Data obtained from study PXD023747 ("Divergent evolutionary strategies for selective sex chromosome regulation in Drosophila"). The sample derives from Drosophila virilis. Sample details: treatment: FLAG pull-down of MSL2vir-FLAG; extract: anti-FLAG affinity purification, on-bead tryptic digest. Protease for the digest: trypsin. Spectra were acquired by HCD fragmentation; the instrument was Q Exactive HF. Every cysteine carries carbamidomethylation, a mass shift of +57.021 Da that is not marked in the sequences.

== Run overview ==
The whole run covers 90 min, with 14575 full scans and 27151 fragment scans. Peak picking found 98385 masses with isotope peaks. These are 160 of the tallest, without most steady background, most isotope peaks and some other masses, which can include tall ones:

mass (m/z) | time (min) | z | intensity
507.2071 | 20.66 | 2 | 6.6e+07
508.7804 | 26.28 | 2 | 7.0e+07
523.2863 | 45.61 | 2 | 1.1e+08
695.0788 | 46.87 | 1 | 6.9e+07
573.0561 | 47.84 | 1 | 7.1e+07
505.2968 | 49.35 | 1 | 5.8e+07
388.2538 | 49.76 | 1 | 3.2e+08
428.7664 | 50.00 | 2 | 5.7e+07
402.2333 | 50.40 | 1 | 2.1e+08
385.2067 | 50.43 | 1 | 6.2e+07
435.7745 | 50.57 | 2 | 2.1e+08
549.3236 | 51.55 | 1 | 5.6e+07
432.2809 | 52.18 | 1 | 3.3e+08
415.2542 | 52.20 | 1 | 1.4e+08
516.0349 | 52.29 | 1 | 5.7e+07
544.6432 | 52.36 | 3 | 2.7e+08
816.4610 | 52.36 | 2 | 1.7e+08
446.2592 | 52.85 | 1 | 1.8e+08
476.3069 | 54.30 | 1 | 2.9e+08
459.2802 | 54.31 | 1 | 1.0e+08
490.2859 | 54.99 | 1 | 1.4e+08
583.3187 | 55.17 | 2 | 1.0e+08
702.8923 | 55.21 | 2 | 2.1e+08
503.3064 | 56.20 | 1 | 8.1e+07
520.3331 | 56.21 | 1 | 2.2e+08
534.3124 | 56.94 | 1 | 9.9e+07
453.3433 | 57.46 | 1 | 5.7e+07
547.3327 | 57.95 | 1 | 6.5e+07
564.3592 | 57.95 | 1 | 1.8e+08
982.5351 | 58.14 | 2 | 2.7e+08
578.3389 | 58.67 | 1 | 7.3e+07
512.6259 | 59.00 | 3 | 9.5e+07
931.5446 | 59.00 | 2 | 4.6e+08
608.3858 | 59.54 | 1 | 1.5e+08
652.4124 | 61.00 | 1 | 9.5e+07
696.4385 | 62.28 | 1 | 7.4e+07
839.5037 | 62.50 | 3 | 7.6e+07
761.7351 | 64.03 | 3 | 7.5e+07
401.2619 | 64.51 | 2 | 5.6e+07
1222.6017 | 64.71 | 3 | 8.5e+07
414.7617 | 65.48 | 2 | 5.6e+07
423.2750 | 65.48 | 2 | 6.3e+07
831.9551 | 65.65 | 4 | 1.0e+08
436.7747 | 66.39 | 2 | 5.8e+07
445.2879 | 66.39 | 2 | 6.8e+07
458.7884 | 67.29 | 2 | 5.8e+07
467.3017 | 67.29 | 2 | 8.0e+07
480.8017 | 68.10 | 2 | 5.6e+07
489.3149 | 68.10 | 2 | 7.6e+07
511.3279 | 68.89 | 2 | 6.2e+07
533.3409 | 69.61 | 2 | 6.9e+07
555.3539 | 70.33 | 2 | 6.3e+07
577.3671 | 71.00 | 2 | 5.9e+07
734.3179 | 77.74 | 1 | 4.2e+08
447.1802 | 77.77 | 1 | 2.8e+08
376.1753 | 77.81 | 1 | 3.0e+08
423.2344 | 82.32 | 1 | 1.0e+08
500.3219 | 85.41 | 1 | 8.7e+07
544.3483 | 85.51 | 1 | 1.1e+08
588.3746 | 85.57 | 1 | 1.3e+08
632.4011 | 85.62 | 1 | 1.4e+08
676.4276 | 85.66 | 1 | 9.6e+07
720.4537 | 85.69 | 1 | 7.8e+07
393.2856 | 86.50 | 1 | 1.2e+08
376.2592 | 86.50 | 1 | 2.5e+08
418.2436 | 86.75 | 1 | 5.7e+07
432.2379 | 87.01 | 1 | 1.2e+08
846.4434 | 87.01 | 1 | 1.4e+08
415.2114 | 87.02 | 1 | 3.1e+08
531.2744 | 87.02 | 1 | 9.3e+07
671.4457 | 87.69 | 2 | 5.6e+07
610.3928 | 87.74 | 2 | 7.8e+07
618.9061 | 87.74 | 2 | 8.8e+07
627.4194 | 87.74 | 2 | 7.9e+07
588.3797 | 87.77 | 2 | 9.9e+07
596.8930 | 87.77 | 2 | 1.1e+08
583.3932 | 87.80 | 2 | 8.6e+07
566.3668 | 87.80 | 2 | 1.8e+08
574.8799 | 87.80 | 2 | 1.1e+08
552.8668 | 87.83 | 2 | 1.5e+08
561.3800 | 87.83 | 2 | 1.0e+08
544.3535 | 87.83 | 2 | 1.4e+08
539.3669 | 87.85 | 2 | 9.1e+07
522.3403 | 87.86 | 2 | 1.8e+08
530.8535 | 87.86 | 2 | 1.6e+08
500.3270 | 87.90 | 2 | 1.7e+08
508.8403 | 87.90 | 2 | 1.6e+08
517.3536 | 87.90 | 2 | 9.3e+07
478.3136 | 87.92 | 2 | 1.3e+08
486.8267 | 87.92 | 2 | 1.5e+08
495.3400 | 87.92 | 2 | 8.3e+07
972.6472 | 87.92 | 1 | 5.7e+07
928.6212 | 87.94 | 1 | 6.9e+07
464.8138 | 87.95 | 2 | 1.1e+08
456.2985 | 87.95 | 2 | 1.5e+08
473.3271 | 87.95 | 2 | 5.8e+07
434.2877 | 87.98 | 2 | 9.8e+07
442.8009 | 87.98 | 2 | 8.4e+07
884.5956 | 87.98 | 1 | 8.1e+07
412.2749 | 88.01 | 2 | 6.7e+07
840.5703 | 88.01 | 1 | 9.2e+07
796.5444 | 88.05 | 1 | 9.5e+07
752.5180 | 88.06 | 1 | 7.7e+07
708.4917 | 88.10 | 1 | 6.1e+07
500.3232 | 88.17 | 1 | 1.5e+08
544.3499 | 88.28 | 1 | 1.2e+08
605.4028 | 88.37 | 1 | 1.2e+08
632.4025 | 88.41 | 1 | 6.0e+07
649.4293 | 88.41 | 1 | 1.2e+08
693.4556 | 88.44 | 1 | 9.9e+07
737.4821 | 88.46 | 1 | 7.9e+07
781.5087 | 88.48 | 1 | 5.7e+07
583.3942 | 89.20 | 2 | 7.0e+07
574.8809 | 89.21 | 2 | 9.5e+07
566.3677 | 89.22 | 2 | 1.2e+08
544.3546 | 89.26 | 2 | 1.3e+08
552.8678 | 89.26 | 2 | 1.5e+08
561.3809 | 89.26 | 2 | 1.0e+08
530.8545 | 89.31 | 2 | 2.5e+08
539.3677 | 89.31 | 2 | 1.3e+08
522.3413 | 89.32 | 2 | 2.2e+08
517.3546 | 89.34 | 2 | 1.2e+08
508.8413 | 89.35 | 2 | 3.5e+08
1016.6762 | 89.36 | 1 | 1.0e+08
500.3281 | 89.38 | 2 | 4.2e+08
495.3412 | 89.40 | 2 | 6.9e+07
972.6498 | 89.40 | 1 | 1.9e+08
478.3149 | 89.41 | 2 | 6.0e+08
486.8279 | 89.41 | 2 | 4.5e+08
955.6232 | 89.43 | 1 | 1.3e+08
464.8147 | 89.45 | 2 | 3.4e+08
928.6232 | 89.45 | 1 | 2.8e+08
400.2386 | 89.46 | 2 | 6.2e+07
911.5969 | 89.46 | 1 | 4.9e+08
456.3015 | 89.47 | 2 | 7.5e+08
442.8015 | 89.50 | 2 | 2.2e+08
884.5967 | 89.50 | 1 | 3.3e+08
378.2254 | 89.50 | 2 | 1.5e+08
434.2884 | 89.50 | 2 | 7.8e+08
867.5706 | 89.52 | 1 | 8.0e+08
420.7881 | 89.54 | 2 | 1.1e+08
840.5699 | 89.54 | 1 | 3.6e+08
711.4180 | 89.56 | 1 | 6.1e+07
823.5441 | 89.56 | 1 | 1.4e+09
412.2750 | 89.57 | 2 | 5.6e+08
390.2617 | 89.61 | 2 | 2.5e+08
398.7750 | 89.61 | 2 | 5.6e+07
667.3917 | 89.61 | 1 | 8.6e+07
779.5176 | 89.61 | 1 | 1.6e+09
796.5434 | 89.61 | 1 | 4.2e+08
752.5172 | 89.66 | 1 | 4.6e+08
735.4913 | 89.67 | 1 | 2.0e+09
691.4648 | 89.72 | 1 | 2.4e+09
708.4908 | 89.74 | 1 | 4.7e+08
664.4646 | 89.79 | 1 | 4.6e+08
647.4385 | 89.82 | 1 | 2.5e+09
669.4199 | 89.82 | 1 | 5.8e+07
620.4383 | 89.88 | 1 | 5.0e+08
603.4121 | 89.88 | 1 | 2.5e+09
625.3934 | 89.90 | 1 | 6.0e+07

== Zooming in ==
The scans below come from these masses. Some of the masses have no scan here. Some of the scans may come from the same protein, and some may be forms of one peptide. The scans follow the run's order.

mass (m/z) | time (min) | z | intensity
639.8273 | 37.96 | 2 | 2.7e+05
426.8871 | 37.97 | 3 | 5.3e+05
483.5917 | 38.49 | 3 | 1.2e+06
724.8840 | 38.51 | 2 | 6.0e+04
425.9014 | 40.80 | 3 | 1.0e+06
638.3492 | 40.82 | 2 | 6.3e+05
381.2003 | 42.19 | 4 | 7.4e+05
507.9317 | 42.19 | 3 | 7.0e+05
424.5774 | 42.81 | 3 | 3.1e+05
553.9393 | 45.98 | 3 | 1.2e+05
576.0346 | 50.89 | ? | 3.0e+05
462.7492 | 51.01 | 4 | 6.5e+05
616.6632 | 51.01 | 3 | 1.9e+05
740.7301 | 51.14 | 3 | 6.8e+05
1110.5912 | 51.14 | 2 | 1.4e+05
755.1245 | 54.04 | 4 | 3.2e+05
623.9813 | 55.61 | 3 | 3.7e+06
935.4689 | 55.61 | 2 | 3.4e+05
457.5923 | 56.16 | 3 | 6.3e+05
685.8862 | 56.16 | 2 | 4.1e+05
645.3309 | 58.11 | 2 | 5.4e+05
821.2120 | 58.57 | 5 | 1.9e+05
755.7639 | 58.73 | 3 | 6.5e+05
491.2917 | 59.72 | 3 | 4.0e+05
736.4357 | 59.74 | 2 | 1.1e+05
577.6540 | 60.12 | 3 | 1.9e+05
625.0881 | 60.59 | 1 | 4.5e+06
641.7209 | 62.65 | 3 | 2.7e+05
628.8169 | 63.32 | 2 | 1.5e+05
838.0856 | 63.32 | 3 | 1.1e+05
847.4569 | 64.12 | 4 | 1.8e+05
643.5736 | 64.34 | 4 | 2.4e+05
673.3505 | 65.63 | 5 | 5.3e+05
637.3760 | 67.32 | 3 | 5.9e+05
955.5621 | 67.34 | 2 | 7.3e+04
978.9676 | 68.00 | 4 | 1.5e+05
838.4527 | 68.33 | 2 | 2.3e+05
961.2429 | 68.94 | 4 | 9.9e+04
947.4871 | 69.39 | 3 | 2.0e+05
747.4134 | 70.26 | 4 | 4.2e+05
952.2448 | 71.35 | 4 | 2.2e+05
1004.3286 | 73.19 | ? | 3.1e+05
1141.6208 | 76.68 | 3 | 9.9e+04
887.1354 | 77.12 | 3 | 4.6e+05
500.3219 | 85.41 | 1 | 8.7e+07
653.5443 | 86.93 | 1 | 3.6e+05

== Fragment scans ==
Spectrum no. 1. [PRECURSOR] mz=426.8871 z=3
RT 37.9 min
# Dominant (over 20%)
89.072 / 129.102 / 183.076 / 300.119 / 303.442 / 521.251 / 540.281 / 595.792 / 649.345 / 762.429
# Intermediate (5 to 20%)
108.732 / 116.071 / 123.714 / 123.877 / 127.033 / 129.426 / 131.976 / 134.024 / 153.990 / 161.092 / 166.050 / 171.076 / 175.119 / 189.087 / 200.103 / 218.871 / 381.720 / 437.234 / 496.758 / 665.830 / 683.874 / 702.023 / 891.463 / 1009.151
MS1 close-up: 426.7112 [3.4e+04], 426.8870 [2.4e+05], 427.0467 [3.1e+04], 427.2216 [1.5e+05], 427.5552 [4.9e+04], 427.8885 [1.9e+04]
Shortlist:
1) AQSTEIKSQMR [99%]
Identified fragments:
* 175.119 = y1
* 521.251 = y4
* 649.345 = y5
* 762.429 = y6
* 381.720 = y6^2+
* 891.463 = y7
* 496.758 = y8^2+
* 540.281 = y9^2+
* 200.103 = b2
* 437.234 = y7-H2O^2+
* 595.792 = y10-NH3^2+
* 183.076 = b2-NH3
* 161.092 = int. ST-CO
* 171.076 = int. ST-H2O
* 189.087 = int. ST

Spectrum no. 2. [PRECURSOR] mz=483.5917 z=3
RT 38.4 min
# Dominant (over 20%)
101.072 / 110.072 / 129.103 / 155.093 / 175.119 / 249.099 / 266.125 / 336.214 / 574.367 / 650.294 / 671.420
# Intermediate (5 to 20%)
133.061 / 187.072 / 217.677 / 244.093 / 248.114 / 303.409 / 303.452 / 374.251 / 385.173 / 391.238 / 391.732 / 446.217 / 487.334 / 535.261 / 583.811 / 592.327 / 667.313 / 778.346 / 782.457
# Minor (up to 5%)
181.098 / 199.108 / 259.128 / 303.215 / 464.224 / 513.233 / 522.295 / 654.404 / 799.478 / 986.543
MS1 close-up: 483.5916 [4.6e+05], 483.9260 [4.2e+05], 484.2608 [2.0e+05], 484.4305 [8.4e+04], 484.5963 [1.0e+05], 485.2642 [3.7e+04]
Shortlist:
1) HQPTADQPSLAKR [99%]
Identified fragments:
* 175.119 = y1
* 303.215 = y2
* 374.251 = y3
* 487.334 = y4
* 574.367 = y5
* 671.420 = y6
* 336.214 = y6^2+
* 799.478 = y7
* 592.327 = y11^2+
* 266.125 = b2
* 464.224 = b4
* 535.261 = b5
* 650.294 = b6
* 778.346 = b7
* 782.457 = y7-NH3
* 391.238 = y7-H2O^2+
* 391.732 = y7-NH3^2+
* 583.811 = y11-NH3^2+
* 248.114 = b2-H2O
* 249.099 = b2-NH3
* 446.217 = b4-H2O
* 259.128 = b5-H2O^2+
* 181.098 = int. PT-H2O
* 187.072 = int. AD
* 199.108 = int. PT
* 244.093 = int. DQ
* 385.173 = int. PTAD
* 513.233 = int. PTADQ
* 101.072 = Q immonium
* 110.072 = H immonium

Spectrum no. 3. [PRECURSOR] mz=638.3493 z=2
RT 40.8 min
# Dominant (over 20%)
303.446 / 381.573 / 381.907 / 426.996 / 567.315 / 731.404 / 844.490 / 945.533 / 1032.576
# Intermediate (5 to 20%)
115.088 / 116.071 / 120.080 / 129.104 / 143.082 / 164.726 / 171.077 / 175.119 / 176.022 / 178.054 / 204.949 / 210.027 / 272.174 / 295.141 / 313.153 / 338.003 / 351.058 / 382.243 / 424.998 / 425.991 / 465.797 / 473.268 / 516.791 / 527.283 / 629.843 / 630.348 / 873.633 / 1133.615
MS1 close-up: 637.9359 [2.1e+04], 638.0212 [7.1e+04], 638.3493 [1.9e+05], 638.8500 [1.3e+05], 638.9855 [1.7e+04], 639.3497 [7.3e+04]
Shortlist:
1) AATSTITKETPR [99%]
Identified fragments:
* 175.119 = y1
* 272.174 = y2
* 630.348 = y5
* 731.404 = y6
* 844.490 = y7
* 945.533 = y8
* 473.268 = y8^2+
* 1032.576 = y9
* 516.791 = y9^2+
* 1133.615 = y10
* 567.315 = y10^2+
* 143.082 = b2
* 313.153 = b4-H2O
* 527.283 = b6-H2O
* 115.088 = a2
* 629.843 = p-NH3^2+

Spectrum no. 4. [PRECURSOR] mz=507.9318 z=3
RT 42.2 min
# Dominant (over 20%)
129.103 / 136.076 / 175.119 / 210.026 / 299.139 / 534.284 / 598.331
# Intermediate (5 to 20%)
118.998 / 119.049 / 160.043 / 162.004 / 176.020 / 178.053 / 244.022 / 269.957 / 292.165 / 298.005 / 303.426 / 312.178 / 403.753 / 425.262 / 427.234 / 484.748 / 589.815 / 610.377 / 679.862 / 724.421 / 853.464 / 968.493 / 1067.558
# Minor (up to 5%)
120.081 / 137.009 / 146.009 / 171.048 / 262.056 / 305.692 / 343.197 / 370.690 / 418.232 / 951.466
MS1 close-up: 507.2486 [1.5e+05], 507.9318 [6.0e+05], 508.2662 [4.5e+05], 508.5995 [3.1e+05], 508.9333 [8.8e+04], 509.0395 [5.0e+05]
Shortlist:
1) YYKVDENGKIHR [99%]
Identified fragments:
* 175.119 = y1
* 312.178 = y2
* 425.262 = y3
* 610.377 = y5
* 305.692 = y5^2+
* 724.421 = y6
* 853.464 = y7
* 427.234 = y7^2+
* 968.493 = y8
* 484.748 = y8^2+
* 1067.558 = y9
* 534.284 = y9^2+
* 598.331 = y10^2+
* 679.862 = y11^2+
* 418.232 = y7-H2O^2+
* 951.466 = y8-NH3
* 589.815 = y10-NH3^2+
* 299.139 = a2
* 292.165 = int. YK
* 343.197 = int. KVD
* 136.076 = Y immonium

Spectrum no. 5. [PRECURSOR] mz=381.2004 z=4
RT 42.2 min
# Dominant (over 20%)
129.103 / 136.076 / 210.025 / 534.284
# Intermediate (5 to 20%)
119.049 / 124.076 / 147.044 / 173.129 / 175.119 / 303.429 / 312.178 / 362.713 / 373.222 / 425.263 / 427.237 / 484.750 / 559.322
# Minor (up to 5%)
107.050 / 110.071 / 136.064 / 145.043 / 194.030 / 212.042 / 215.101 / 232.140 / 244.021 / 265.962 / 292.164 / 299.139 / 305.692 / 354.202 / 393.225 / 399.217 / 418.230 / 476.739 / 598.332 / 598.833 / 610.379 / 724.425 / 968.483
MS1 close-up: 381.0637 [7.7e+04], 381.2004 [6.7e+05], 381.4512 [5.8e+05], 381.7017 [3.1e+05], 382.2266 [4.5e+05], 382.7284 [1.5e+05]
The same neutral mass as scan 4, in a different charge state and at about the same time. The peaks in common include that scan's y5, y5^2+, y6, y7^2+, y8, y8^2+, y9^2+ and y10^2+.
Shortlist:
1) YYKVDENGKIHR [99%]
Identified fragments:
* 175.119 = y1
* 312.178 = y2
* 425.263 = y3
* 610.379 = y5
* 305.692 = y5^2+
* 724.425 = y6
* 362.713 = y6^2+
* 427.237 = y7^2+
* 968.483 = y8
* 484.750 = y8^2+
* 534.284 = y9^2+
* 598.332 = y10^2+
* 354.202 = y6-NH3^2+
* 418.230 = y7-H2O^2+
* 299.139 = a2
* 215.101 = int. VD
* 292.164 = int. YK
* 110.071 = H immonium
* 136.076 = Y immonium
* 598.833 = y10^2+ iso1

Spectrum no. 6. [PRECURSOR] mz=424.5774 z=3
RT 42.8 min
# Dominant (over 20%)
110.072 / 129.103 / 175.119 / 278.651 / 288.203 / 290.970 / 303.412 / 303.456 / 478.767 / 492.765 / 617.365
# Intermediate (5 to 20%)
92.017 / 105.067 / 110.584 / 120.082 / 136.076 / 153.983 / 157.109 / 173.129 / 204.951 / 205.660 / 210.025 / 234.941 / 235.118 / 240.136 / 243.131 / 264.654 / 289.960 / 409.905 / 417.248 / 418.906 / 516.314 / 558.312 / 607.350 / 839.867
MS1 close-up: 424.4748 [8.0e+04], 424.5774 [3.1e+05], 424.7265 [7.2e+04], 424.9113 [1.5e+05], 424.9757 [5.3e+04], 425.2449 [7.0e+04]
Shortlist:
1) RRNEVTVELR [99%]
Identified fragments:
* 175.119 = y1
* 288.203 = y2
* 417.248 = y3
* 516.314 = y4
* 617.365 = y5
* 558.312 = y9^2+
* 157.109 = b2^2+
* 278.651 = b4^2+
* 492.765 = b8^2+
* 418.906 = p-NH3^3+

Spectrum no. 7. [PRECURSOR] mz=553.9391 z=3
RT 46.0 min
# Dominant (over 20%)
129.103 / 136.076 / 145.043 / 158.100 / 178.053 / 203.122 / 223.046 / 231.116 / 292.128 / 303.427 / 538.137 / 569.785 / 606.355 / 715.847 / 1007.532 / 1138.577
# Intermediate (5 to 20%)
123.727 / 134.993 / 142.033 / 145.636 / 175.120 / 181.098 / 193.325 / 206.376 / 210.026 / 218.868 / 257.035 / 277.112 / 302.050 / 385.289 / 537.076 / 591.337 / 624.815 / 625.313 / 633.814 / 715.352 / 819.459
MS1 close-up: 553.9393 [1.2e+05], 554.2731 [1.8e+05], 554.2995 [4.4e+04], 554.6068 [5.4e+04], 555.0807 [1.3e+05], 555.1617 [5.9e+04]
Shortlist:
1) MVYQMSTEVCKKR [99%]
Identified fragments:
* 175.120 = y1
* 591.337 = y4
* 819.459 = y6
* 1007.532 = y8
* 1138.577 = y9
* 569.785 = y9^2+
* 633.814 = y10^2+
* 715.352 = y11^2+
* 231.116 = b2
* 624.815 = y10-H2O^2+
* 625.313 = y10-NH3^2+
* 203.122 = a2
* 292.128 = int. YQ
* 136.076 = Y immonium
* 715.847 = y11^2+ iso1

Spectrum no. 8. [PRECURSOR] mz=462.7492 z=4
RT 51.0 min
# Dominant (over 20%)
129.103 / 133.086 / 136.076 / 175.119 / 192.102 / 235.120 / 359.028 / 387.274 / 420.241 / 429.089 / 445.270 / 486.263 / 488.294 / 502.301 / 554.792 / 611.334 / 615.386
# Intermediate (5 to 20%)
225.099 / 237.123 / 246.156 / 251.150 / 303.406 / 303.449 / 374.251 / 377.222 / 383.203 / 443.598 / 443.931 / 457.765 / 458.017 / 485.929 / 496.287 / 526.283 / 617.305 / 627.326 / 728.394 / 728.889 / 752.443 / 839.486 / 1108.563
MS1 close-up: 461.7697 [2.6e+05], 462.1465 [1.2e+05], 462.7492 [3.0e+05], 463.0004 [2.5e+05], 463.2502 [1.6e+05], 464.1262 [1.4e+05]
Shortlist:
1) YTKPHIGPDSHLDLVR [99%]
Identified fragments:
* 175.119 = y1
* 387.274 = y3
* 502.301 = y4
* 615.386 = y5
* 752.443 = y6
* 420.241 = y7^2+
* 526.283 = y9^2+
* 554.792 = y10^2+
* 611.334 = y11^2+
* 728.394 = y13^2+
* 485.929 = y13^3+
* 627.326 = b5
* 617.305 = b11^2+
* 237.123 = a2
* 225.099 = int. SH
* 235.120 = int. PH
* 251.150 = int. HI
* 136.076 = Y immonium
* 486.263 = y13^3+ iso1

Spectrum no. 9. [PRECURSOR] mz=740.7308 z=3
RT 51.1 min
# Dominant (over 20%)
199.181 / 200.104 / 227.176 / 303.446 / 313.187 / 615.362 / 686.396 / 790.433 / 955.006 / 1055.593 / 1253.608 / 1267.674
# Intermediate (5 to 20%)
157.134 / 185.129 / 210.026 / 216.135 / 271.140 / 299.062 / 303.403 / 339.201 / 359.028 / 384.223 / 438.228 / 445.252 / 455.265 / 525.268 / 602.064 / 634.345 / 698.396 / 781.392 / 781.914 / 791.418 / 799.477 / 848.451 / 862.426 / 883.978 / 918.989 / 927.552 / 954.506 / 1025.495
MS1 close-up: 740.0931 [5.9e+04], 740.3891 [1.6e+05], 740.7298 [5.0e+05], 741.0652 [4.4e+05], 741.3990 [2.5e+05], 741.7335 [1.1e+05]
Shortlist:
1) LAQAAADPSKPDQQLAAVQAAR [99%]
Identified fragments:
* 445.252 = y4
* 615.362 = y6
* 686.396 = y7
* 799.477 = y8
* 927.552 = y9
* 1055.593 = y10
* 1267.674 = y12
* 634.345 = y12^2+
* 698.396 = y13^2+
* 790.433 = y15^2+
* 918.989 = y18^2+
* 954.506 = y19^2+
* 185.129 = b2
* 313.187 = b3
* 384.223 = b4
* 455.265 = b5
* 781.914 = y15-NH3^2+
* 438.228 = b5-NH3
* 157.134 = a2
* 200.104 = int. AQ
* 216.135 = int. SK
* 271.140 = int. AQA
* 525.268 = int. PSKPD

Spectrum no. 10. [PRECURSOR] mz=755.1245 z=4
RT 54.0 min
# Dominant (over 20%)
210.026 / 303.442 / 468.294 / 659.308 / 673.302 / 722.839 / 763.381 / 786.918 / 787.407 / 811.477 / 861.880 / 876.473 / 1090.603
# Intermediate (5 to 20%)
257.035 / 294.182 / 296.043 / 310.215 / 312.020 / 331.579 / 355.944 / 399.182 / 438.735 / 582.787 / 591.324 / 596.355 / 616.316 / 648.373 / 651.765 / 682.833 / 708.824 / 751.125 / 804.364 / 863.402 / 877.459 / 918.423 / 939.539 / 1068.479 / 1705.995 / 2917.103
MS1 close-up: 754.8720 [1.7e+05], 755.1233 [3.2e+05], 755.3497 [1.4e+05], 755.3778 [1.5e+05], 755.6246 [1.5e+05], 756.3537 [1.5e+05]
Shortlist:
1) TDRIGASMMGSTHVYDIGGGAGASKQPPVR at M+1 [90%]
Identified fragments:
* 468.294 = y4
* 596.355 = y5
* 811.477 = y7
* 939.539 = y9
* 591.324 = y13^2+
* 786.918 = y16^2+
* 673.302 = b13^2+
* 722.839 = b14^2+
* 804.364 = b15^2+
* 861.880 = b16^2+
* 918.423 = b17^2+
* 294.182 = int. PPV

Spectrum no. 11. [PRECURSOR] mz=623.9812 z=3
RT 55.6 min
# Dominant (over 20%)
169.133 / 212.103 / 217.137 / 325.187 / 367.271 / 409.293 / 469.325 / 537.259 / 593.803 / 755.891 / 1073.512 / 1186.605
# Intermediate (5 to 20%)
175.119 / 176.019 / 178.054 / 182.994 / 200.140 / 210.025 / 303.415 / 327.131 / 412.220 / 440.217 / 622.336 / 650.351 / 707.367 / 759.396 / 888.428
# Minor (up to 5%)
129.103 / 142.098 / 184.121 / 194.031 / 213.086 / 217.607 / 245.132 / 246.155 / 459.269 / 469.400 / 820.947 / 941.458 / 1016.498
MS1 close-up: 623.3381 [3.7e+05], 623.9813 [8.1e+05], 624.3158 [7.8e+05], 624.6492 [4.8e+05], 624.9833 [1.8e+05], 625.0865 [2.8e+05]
Shortlist:
1) IMDPNIIGQEHYNVAR [99%]
Identified fragments:
* 175.119 = y1
* 246.155 = y2
* 459.269 = y4
* 622.336 = y5
* 759.396 = y6
* 888.428 = y7
* 1016.498 = y8
* 1073.512 = y9
* 537.259 = y9^2+
* 1186.605 = y10
* 593.803 = y10^2+
* 650.351 = y11^2+
* 707.367 = y12^2+
* 755.891 = y13^2+
* 245.132 = b2
* 217.137 = a2
* 325.187 = int. PNI
* 327.131 = int. DPN
* 440.217 = int. DPNI

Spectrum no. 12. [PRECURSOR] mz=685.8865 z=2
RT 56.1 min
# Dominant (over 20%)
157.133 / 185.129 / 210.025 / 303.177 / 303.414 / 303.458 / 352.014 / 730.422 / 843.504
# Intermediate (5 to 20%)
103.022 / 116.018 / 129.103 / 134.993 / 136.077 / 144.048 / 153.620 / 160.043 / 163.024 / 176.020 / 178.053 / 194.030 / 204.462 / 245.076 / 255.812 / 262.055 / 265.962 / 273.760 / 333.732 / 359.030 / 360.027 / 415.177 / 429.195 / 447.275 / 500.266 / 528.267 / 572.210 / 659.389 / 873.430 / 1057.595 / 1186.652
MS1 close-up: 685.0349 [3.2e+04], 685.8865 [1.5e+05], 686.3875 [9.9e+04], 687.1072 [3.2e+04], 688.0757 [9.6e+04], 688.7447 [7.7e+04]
Shortlist:
1) ALEDVLALKDQR [99%]
Identified fragments:
* 303.177 = y2
* 659.389 = y5
* 730.422 = y6
* 843.504 = y7
* 1057.595 = y9
* 1186.652 = y10
* 185.129 = b2
* 429.195 = b4
* 528.267 = b5
* 157.133 = a2

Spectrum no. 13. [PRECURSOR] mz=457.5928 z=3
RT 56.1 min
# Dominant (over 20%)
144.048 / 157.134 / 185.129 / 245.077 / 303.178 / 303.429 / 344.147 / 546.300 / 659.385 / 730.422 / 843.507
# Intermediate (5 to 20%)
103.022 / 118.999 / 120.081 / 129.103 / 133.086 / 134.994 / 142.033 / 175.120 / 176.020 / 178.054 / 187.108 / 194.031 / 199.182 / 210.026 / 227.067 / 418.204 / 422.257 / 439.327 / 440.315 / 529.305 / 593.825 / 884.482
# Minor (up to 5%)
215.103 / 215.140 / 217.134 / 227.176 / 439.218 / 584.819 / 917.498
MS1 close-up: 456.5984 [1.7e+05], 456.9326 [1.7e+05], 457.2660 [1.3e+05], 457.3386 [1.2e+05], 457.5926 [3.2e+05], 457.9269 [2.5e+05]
Same neutral mass as scan 12, at another charge and at about the same time. Recurring here: that scan's b2, y2, y5, y6 and y7.
Shortlist:
1) ALEDVLALKDQR [99%]
Identified fragments:
* 175.120 = y1
* 303.178 = y2
* 418.204 = y3
* 546.300 = y4
* 659.385 = y5
* 730.422 = y6
* 843.507 = y7
* 422.257 = y7^2+
* 529.305 = y9^2+
* 593.825 = y10^2+
* 185.129 = b2
* 584.819 = y10-H2O^2+
* 157.134 = a2
* 187.108 = int. DV-CO
* 215.103 = int. DV
* 227.067 = int. ED-H2O
* 245.077 = int. ED
* 344.147 = int. EDV

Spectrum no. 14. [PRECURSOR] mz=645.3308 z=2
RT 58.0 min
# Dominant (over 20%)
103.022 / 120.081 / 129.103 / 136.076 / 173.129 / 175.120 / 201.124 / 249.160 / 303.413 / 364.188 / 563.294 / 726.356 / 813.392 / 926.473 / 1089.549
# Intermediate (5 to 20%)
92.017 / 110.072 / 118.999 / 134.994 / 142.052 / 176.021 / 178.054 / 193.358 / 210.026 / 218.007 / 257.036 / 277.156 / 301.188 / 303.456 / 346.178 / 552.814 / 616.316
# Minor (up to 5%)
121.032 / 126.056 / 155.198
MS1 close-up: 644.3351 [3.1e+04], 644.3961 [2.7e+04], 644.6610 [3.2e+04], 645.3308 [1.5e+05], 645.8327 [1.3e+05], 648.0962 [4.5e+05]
Shortlist:
1) SLYLSYPGYAR [99%]
Identified fragments:
* 175.120 = y1
* 563.294 = y5
* 726.356 = y6
* 813.392 = y7
* 926.473 = y8
* 1089.549 = y9
* 201.124 = b2
* 364.188 = b3
* 346.178 = b3-H2O
* 173.129 = a2
* 249.160 = int. LY-CO
* 277.156 = int. LY
* 136.076 = Y immonium

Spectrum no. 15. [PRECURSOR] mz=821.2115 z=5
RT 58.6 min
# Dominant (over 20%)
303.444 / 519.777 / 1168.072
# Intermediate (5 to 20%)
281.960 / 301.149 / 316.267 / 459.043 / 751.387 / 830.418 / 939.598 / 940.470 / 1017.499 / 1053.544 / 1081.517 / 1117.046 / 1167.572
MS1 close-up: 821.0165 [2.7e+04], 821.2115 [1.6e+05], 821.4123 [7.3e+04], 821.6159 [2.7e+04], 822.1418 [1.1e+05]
Shortlist:
1) TQAQSSNKPVQLPTNTATAQNFDYKNVDFRQFQGGAK at M+2 [45%]
2) TQAQSSN[Deamidated]KPVQLPTNTATAQNFDYKNVDFRQFQGGAK at M+1 [5%]
3) TQAQSSNKPVQLPTN[Deamidated]TATAQNFDYKNVDFRQFQGGAK at M+1 [5%]
Identified fragments for the leading candidate:
* 519.777 = y9^2+
* 1017.499 = y17^2+
* 1081.517 = y18^2+
* 1117.046 = y19^2+
* 1167.572 = y20^2+
* 1053.544 = y28^3+
* 301.149 = b3
* 1168.072 = y20^2+ iso1

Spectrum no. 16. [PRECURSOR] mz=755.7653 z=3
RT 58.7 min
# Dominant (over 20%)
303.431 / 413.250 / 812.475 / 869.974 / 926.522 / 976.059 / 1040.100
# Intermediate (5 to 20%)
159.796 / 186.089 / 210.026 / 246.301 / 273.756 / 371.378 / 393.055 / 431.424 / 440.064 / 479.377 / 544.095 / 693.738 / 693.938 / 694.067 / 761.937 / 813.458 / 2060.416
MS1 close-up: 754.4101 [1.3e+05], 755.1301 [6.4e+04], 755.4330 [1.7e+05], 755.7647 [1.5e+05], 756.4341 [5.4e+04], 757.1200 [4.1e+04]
Shortlist:
1) GQKVLDTGSPIRIPVGAETLGR at M+1 [90%]
Identified fragments:
* 761.937 = y15^2+
* 812.475 = y16^2+
* 869.974 = y17^2+
* 926.522 = y18^2+
* 976.059 = y19^2+
* 1040.100 = y20^2+
* 693.738 = y20^3+
* 186.089 = b2
* 413.250 = b4
* 694.067 = y20^3+ iso1

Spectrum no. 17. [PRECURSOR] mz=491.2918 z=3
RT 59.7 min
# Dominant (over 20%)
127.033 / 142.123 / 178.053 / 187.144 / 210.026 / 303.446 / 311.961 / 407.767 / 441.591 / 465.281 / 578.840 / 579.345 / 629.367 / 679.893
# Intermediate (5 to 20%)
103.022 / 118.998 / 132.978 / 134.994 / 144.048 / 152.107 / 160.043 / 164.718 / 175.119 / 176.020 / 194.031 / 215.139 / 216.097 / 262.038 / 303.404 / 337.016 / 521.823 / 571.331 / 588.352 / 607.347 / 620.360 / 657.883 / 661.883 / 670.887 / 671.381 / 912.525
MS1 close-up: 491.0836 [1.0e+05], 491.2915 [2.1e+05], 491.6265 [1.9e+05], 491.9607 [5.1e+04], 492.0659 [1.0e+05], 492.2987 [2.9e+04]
Shortlist:
1) ITTNLDIISGLRR [99%]
Identified fragments:
* 175.119 = y1
* 407.767 = y7^2+
* 465.281 = y8^2+
* 521.823 = y9^2+
* 578.840 = y10^2+
* 629.367 = y11^2+
* 679.893 = y12^2+
* 215.139 = b2
* 571.331 = y5-NH3
* 912.525 = y8-NH3
* 620.360 = y11-H2O^2+
* 670.887 = y12-H2O^2+
* 671.381 = y12-NH3^2+
* 187.144 = a2
* 216.097 = int. TN
* 579.345 = y10^2+ iso1

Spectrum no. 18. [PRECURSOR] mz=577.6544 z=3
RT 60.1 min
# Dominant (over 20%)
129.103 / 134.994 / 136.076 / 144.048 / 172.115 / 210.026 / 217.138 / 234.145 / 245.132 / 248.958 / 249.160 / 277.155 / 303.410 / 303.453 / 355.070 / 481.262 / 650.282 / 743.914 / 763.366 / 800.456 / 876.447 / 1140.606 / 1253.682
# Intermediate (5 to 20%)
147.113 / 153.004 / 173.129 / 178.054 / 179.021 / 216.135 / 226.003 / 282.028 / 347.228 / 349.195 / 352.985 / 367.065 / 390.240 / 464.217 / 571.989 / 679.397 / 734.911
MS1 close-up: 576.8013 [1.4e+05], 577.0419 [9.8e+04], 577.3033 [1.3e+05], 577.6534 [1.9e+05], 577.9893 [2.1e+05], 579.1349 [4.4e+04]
Shortlist:
1) MLEEQSQRVLGLISK [90%]
Identified fragments:
* 147.113 = y1
* 234.145 = y2
* 347.228 = y3
* 679.397 = y12^2+
* 743.914 = y13^2+
* 800.456 = y14^2+
* 245.132 = b2
* 129.103 = y1-H2O
* 216.135 = y2-H2O
* 734.911 = y13-H2O^2+
* 217.138 = a2

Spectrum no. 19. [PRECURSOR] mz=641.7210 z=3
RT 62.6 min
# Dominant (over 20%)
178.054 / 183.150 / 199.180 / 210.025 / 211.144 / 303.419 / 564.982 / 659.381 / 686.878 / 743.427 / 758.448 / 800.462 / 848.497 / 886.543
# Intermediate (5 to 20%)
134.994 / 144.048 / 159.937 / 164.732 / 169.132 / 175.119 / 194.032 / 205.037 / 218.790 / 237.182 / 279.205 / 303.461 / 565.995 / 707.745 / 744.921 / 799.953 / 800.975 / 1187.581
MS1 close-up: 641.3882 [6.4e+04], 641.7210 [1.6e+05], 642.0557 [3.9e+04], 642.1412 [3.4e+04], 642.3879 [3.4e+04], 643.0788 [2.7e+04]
Shortlist:
1) LIPLLGNSEVKVQTAALR at M+1 [90%]
Identified fragments:
* 175.119 = y1
* 659.381 = y6
* 758.448 = y7
* 886.543 = y8
* 686.878 = y13^2+
* 743.427 = y14^2+
* 799.953 = y15^2+
* 848.497 = y16^2+
* 565.995 = y16^3+
* 199.180 = a2
* 183.150 = int. IP-CO
* 211.144 = int. IP
* 800.462 = y15^2+ iso1

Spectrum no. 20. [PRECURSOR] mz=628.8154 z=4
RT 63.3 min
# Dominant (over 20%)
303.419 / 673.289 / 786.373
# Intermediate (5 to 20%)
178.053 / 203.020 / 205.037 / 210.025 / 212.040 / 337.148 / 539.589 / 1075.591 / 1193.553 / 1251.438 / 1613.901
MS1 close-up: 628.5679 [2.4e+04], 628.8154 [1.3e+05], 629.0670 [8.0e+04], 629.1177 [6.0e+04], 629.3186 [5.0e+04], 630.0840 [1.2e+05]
Shortlist:
1) TREGNDLYNEMIESGVISLKDK at M+1 [55%]
Identified fragments:
* 1075.591 = y10
* 673.289 = b6
* 337.148 = b6^2+
* 786.373 = b7

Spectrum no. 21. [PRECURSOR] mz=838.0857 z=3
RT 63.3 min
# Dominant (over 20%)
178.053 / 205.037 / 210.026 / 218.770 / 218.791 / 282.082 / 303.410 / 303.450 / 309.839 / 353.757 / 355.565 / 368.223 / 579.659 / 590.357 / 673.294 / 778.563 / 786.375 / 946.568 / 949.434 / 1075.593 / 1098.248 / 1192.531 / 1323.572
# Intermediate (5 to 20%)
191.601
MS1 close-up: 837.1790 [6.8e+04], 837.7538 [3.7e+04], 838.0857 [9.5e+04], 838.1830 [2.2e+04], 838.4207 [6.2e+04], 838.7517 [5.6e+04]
Shortlist:
1) TREGNDLYNEMIESGVISLKDK at M+1 [90%]
Identified fragments:
* 590.357 = y5
* 946.568 = y9
* 1075.593 = y10
* 673.294 = b6
* 786.375 = b7
* 949.434 = b8
* 1192.531 = b10
* 1323.572 = b11

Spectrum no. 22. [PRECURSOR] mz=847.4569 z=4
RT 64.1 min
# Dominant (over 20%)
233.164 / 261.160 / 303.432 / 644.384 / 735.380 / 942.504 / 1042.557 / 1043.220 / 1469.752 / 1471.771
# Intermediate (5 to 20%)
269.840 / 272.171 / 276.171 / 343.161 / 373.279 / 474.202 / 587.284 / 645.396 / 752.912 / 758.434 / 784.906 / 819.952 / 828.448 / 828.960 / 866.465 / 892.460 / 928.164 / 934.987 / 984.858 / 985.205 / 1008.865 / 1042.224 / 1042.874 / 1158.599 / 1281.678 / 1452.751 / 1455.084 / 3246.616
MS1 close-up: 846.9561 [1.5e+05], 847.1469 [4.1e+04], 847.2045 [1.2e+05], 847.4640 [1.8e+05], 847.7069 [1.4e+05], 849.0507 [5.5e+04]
Shortlist:
1) LFTAQNIMRPQIQFKVPVDNSAQNPFKPR at M+2 [80%]
2) LFTAQN[Deamidated]IMRPQIQFKVPVDNSAQNPFKPR at M+1 [5%]
Identified fragments for the leading candidate:
* 272.171 = y2
* 644.384 = y5
* 758.434 = y6
* 1158.599 = y10
* 1469.752 = y13
* 735.380 = y13^2+
* 784.906 = y14^2+
* 866.465 = y22^3+
* 984.858 = y25^3+
* 1042.224 = y27^3+
* 261.160 = b2
* 233.164 = a2
* 276.171 = int. FK
* 1042.557 = y27^3+ iso1

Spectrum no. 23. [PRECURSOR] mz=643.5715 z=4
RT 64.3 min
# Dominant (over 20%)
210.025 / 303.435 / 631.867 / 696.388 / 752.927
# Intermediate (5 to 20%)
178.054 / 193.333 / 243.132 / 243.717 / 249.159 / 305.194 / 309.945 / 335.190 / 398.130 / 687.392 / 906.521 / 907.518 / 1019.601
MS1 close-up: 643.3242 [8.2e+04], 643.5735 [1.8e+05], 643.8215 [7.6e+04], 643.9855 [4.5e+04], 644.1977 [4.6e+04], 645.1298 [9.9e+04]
Shortlist:
1) EGNDLYNEMIESGVISLKDKTSK at M+1 [80%]
2) EGNDLYN[Deamidated]EMIESGVISLKDKTSK [10%]
Identified fragments for the leading candidate:
* 335.190 = y3
* 906.521 = y8
* 1019.601 = y9
* 631.867 = y12^2+
* 696.388 = y13^2+
* 752.927 = y14^2+
* 398.130 = b4-H2O
* 243.132 = int. IE
* 907.518 = y8 iso1

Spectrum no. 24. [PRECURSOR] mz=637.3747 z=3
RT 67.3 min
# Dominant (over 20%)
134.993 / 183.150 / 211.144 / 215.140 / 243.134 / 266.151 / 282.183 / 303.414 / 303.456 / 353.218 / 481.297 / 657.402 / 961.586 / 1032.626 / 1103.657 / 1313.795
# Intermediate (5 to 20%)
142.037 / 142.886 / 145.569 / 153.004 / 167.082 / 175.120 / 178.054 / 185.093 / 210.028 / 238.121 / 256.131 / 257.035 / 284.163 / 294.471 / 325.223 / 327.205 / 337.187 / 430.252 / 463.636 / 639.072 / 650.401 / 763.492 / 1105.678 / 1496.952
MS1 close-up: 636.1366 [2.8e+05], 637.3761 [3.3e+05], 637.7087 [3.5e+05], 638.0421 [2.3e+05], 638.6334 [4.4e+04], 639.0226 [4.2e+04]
Shortlist:
1) LEAPSVPLAAPTLSLFKR [99%]
Identified fragments:
* 175.120 = y1
* 282.183 = y4^2+
* 650.401 = y5
* 763.492 = y6
* 961.586 = y8
* 481.297 = y8^2+
* 1032.626 = y9
* 1103.657 = y10
* 1313.795 = y12
* 657.402 = y12^2+
* 243.134 = b2
* 215.140 = a2
* 167.082 = int. PS-H2O
* 183.150 = int. PL-CO
* 185.093 = int. PS
* 211.144 = int. PL
* 238.121 = int. APS-H2O
* 256.131 = int. APS
* 266.151 = int. PSV-H2O
* 284.163 = int. PSV
* 353.218 = int. PLAA

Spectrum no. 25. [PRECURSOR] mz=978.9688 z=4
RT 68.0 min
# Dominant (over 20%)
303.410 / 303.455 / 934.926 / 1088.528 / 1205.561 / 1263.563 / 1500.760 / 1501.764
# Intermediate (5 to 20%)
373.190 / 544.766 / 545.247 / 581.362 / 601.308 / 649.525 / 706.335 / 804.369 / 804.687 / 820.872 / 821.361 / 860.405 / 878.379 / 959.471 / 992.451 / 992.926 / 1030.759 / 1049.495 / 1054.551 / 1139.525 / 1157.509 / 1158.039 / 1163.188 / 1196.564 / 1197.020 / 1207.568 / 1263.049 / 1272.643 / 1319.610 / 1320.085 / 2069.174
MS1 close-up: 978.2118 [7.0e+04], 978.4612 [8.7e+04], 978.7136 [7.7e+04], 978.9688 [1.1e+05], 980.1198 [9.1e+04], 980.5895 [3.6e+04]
Shortlist:
1) STTDREGIVELALDPSELDLDNDAMAQRYEQQMR at M+3 [90%]
Identified fragments:
* 706.335 = y11^2+
* 820.872 = y13^2+
* 878.379 = y14^2+
* 934.926 = y15^2+
* 992.451 = y16^2+
* 1205.561 = y20^2+
* 1263.049 = y21^2+
* 1319.610 = y22^2+
* 1207.568 = y31^3+
* 860.405 = b8
* 959.471 = b9
* 1088.528 = b10
* 544.766 = b10^2+
* 601.308 = b11^2+
* 1272.643 = b12
* 1500.760 = b14
* 545.247 = y4-NH3
* 1197.020 = y20-NH3^2+
* 1501.764 = b14 iso1

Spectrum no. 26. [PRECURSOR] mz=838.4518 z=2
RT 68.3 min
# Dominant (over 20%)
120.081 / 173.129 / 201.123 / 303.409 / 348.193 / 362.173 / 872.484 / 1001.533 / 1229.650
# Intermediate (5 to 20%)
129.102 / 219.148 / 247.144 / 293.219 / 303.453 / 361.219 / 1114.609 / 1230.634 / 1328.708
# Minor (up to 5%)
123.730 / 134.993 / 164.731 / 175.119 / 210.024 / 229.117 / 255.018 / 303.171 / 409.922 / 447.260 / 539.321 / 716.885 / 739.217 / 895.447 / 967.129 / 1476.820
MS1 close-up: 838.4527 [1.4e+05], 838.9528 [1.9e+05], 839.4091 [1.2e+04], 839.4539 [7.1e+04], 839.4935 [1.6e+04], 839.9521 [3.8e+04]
Shortlist:
1) SIFVDLEPSVIDSVR [99%]
Identified fragments:
* 175.119 = y1
* 361.219 = y3
* 872.484 = y8
* 1001.533 = y9
* 1114.609 = y10
* 1229.650 = y11
* 1328.708 = y12
* 201.123 = b2
* 348.193 = b3
* 447.260 = b4
* 173.129 = a2
* 219.148 = int. FV-CO
* 229.117 = int. DL
* 247.144 = int. FV
* 362.173 = int. FVD
* 120.081 = F immonium

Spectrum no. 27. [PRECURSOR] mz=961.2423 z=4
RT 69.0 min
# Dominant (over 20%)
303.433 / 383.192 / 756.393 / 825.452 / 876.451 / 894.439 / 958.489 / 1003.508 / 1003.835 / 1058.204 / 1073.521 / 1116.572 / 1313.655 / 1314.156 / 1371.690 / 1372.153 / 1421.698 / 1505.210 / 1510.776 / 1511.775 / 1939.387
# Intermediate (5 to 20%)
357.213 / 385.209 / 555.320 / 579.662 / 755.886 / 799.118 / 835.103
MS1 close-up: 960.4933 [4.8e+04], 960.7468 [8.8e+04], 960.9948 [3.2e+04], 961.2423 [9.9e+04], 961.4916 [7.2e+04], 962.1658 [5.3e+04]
Shortlist:
1) AIAELGIYPAVDPLDSTSRIMDPN[Deamidated]IIGQEHYNVAR at M+2 [30%]
2) AIAELGIYPAVDPLDSTSRIMDPNIIGQEHYNVAR at M+3 [25%]
Identified fragments for the leading candidate:
* 1073.521 = y9
* 1511.775 = y13
* 756.393 = y13^2+
* 1314.156 = y23^2+
* 876.451 = y23^3+
* 1371.690 = y24^2+
* 1003.835 = y27^3+
* 1058.204 = y28^3+
* 385.209 = b4
* 555.320 = b6

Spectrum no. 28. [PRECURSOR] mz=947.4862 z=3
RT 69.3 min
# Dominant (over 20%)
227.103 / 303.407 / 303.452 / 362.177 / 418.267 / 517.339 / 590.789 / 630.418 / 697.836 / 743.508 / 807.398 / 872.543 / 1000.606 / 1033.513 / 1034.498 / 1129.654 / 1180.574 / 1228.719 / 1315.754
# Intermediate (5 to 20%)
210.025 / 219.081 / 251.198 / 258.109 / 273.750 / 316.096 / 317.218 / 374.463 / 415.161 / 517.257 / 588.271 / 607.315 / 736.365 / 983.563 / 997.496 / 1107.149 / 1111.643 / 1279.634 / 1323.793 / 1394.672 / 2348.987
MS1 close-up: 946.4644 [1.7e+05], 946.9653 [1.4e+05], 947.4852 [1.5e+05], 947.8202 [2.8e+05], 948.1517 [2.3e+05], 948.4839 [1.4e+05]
Shortlist:
1) TSPIHAEAPEFVDMSVEQEILVTGIK [99%]
Identified fragments:
* 317.218 = y3
* 418.267 = y4
* 517.339 = y5
* 630.418 = y6
* 743.508 = y7
* 872.543 = y8
* 1000.606 = y9
* 1129.654 = y10
* 1228.719 = y11
* 1315.754 = y12
* 607.315 = b6
* 736.365 = b7
* 807.398 = b8
* 1033.513 = b10
* 517.257 = b10^2+
* 1180.574 = b11
* 590.789 = b11^2+
* 1279.634 = b12
* 1394.672 = b13
* 697.836 = b13^2+
* 983.563 = y9-NH3
* 1111.643 = y10-H2O
* 219.081 = int. MS
* 227.103 = int. PE
* 258.109 = int. EQ
* 588.271 = int. PEFVD

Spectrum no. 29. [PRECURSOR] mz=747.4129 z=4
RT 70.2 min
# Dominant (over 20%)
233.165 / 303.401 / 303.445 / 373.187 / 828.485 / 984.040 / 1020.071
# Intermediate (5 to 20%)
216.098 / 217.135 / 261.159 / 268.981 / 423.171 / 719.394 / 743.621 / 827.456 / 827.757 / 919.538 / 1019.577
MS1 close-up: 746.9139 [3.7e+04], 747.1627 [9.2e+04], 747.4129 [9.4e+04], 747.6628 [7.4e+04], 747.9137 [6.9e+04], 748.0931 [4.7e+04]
Shortlist:
1) FLSQPFQVAEVFTGHAGKLVPLEQTIK at M+2 [60%]
Identified fragments:
* 828.485 = y7
* 919.538 = y17^2+
* 984.040 = y18^2+
* 1019.577 = y19^2+
* 261.159 = b2
* 233.165 = a2
* 373.187 = int. QPF
* 1020.071 = y19^2+ iso1

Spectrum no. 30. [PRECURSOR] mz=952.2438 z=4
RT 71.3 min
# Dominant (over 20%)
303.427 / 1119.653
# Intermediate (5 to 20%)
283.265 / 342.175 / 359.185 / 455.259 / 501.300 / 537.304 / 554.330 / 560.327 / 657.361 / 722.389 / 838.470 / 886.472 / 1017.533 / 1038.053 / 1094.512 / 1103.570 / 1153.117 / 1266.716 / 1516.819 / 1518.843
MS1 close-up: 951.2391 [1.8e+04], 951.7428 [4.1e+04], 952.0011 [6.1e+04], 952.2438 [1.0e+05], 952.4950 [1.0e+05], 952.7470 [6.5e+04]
Shortlist:
1) AVGNIVTGSDEQTQVVLNYDALSYFPALLSHPKEK at M+2 [85%]
Identified fragments:
* 501.300 = y4
* 838.470 = y7
* 1119.653 = y10
* 560.327 = y10^2+
* 1266.716 = y11
* 1516.819 = y13
* 1103.570 = y19^2+
* 1153.117 = y20^2+
* 342.175 = b4
* 455.259 = b5
* 554.330 = b6
* 1038.053 = y18-H2O^2+
* 537.304 = b6-NH3

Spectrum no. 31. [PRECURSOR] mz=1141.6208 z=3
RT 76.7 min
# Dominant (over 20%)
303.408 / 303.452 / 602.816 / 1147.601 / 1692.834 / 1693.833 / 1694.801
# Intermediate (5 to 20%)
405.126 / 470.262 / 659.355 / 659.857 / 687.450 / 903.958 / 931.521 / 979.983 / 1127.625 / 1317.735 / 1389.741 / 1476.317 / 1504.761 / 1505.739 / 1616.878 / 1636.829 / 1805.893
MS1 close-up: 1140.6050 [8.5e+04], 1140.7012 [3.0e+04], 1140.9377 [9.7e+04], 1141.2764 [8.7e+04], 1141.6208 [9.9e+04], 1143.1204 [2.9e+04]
Shortlist:
1) ILQDYKSLQDIIAILGMDELSEEDKLTVAR at M+3 [90%]
Identified fragments:
* 687.450 = y6
* 931.521 = y8
* 1147.601 = y10
* 1389.741 = y12
* 1504.761 = y13
* 1692.834 = y15
* 1805.893 = y16
* 470.262 = b4
* 602.816 = b10^2+
* 659.355 = b11^2+
* 659.857 = b11^2+ iso1
* 1693.833 = y15 iso1

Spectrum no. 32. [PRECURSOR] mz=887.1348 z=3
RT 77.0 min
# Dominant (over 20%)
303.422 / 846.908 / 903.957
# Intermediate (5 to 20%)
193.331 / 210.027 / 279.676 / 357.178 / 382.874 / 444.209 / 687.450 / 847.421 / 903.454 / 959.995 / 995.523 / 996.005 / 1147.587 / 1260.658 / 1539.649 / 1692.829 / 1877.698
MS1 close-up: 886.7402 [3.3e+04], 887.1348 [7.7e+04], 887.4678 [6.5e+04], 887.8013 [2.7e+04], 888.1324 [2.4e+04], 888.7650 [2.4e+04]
Shortlist:
1) SLQDIIAILGMDELSEEDKLTVAR [90%]
Identified fragments:
* 687.450 = y6
* 1147.587 = y10
* 1260.658 = y11
* 1692.829 = y15
* 846.908 = y15^2+
* 903.454 = y16^2+
* 959.995 = y17^2+
* 995.523 = y18^2+
* 444.209 = b4
* 357.178 = int. LQD
* 903.957 = y16^2+ iso1

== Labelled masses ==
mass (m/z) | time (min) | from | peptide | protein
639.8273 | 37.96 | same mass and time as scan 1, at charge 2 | AQSTEIKSQMR | Exosome complex component 10 homolog (B4M173)
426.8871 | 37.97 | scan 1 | AQSTEIKSQMR | Exosome complex component 10 homolog (B4M173)
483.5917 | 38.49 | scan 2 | HQPTADQPSLAKR | Exosome complex component 10 homolog (B4M173)
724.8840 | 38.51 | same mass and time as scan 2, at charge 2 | HQPTADQPSLAKR | Exosome complex component 10 homolog (B4M173)
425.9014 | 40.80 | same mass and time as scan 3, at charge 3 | AATSTITKETPR | Exosome complex component 10 homolog (B4M173)
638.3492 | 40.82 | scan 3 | AATSTITKETPR | Exosome complex component 10 homolog (B4M173)
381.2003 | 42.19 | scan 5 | YYKVDENGKIHR | Ubiquitin-ribosomal protein eS31 fusion protein (B4LR26)
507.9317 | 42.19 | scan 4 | YYKVDENGKIHR | Ubiquitin-ribosomal protein eS31 fusion protein (B4LR26)
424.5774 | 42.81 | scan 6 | RRNEVTVELR | Importin subunit alpha (B4M4B9)
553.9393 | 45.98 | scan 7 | MVYQMSTEVCKKR | Exosome complex component 10 homolog (B4M173)
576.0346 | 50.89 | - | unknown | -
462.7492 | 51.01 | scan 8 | YTKPHIGPDSHLDLVR | Exosome complex component 10 homolog (B4M173)
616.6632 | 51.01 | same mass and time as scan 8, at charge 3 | YTKPHIGPDSHLDLVR | Exosome complex component 10 homolog (B4M173)
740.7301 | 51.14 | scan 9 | LAQAAADPSKPDQQLAAVQAAR | Importin subunit alpha (B4M4B9)
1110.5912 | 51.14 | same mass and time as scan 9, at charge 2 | LAQAAADPSKPDQQLAAVQAAR | Importin subunit alpha (B4M4B9)
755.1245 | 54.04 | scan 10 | TDRIGASMMGSTHVYDIGGGAGASKQPPVR at M+1 | PSP proline-rich domain-containing protein (B4LT17)
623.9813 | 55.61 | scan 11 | IMDPNIIGQEHYNVAR | ATP synthase subunit beta (D0Z794)
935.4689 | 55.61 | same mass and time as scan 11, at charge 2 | IMDPNIIGQEHYNVAR | ATP synthase subunit beta (D0Z794)
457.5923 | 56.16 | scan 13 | ALEDVLALKDQR | PSP proline-rich domain-containing protein (B4LT17)
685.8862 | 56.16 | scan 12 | ALEDVLALKDQR | PSP proline-rich domain-containing protein (B4LT17)
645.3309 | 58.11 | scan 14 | SLYLSYPGYAR | Exosome complex component 10 homolog (B4M173)
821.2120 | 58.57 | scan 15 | TQAQSSNKPVQLPTNTATAQNFDYKNVDFRQFQGGAK at M+2 (only a guess) | Exosome complex component 10 homolog (B4M173), if the peptide is right
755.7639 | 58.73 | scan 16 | GQKVLDTGSPIRIPVGAETLGR at M+1 | ATP synthase subunit beta (D0Z794)
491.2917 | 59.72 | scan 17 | ITTNLDIISGLRR | Exosome complex component 10 homolog (B4M173)
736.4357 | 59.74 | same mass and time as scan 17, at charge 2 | ITTNLDIISGLRR | Exosome complex component 10 homolog (B4M173)
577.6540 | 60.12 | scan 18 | MLEEQSQRVLGLISK | Exosome complex component 10 homolog (B4M173)
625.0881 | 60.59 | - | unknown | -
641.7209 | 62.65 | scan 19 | LIPLLGNSEVKVQTAALR at M+1 | Importin subunit alpha (B4M4B9)
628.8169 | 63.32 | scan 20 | TREGNDLYNEMIESGVISLKDK at M+1 (uncertain) | ATP synthase subunit beta (D0Z794), if the peptide is right
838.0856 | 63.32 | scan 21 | TREGNDLYNEMIESGVISLKDK at M+1 | ATP synthase subunit beta (D0Z794)
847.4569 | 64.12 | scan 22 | LFTAQNIMRPQIQFKVPVDNSAQNPFKPR at M+2 (uncertain) | Exosome complex component 10 homolog (B4M173)
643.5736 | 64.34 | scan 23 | EGNDLYNEMIESGVISLKDKTSK at M+1 (uncertain) | ATP synthase subunit beta (D0Z794)
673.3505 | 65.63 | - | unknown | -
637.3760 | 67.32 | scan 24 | LEAPSVPLAAPTLSLFKR | Exosome complex component 10 homolog (B4M173)
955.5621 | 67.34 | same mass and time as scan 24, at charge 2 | LEAPSVPLAAPTLSLFKR | Exosome complex component 10 homolog (B4M173)
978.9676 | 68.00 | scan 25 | STTDREGIVELALDPSELDLDNDAMAQRYEQQMR at M+3 | PSP proline-rich domain-containing protein (B4LT17)
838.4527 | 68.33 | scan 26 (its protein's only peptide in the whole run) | SIFVDLEPSVIDSVR | Tubulin alpha chain (B4LHQ8) (rests on one peptide)
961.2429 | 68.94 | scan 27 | AIAELGIYPAVDPLDSTSRIMDPN[Deamidated]IIGQEHYNVAR at M+2 (only a guess) | ATP synthase subunit beta (D0Z794), if the peptide is right
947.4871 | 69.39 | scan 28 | TSPIHAEAPEFVDMSVEQEILVTGIK | ATP synthase subunit beta (D0Z794)
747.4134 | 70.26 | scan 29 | FLSQPFQVAEVFTGHAGKLVPLEQTIK at M+2 (uncertain) | ATP synthase subunit beta (D0Z794), if the peptide is right
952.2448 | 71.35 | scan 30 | AVGNIVTGSDEQTQVVLNYDALSYFPALLSHPKEK at M+2 | Importin subunit alpha (B4M4B9)
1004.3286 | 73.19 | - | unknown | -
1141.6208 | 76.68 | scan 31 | ILQDYKSLQDIIAILGMDELSEEDKLTVAR at M+3 | ATP synthase subunit beta (D0Z794)
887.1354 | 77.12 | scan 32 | SLQDIIAILGMDELSEEDKLTVAR | ATP synthase subunit beta (D0Z794)
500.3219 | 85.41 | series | probably an ethoxylated polymer, in a series 44.026 Da apart in neutral mass | -
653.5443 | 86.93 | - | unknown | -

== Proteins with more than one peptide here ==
- Scans 1, 2, 3, 7, 8, 14, 17, 18, 22 and 24: 10 peptides of Exosome complex component 10 homolog (Dvir\GJ23053, B4M173). These scans cover residues 62-87, 121-133, 152-163, 186-214, 453-481, 630-647, 739-751 and 866-876 of its 904 residues. Scan 15 may belong here too.
- Scans 6, 9, 19 and 30: 4 peptides of Importin subunit alpha (Dvir\GJ10266, B4M4B9). These scans cover residues 25-34, 70-91 and 284-336 of its 513 residues.
- Scans 10, 12, 13 and 25: 3 peptides of PSP proline-rich domain-containing protein (Dvir\GJ10895, B4LT17). These scans cover residues 59-70 and 640-703 of its 748 residues.
- Scans 11, 16, 21, 23, 28, 31 and 32: 7 peptides of ATP synthase subunit beta (DVIR88_6g0010, D0Z794). These scans cover residues 120-141, 161-186, 238-262, 405-420 and 425-454 of its 526 residues. Scans 20, 27 and 29 may belong here too.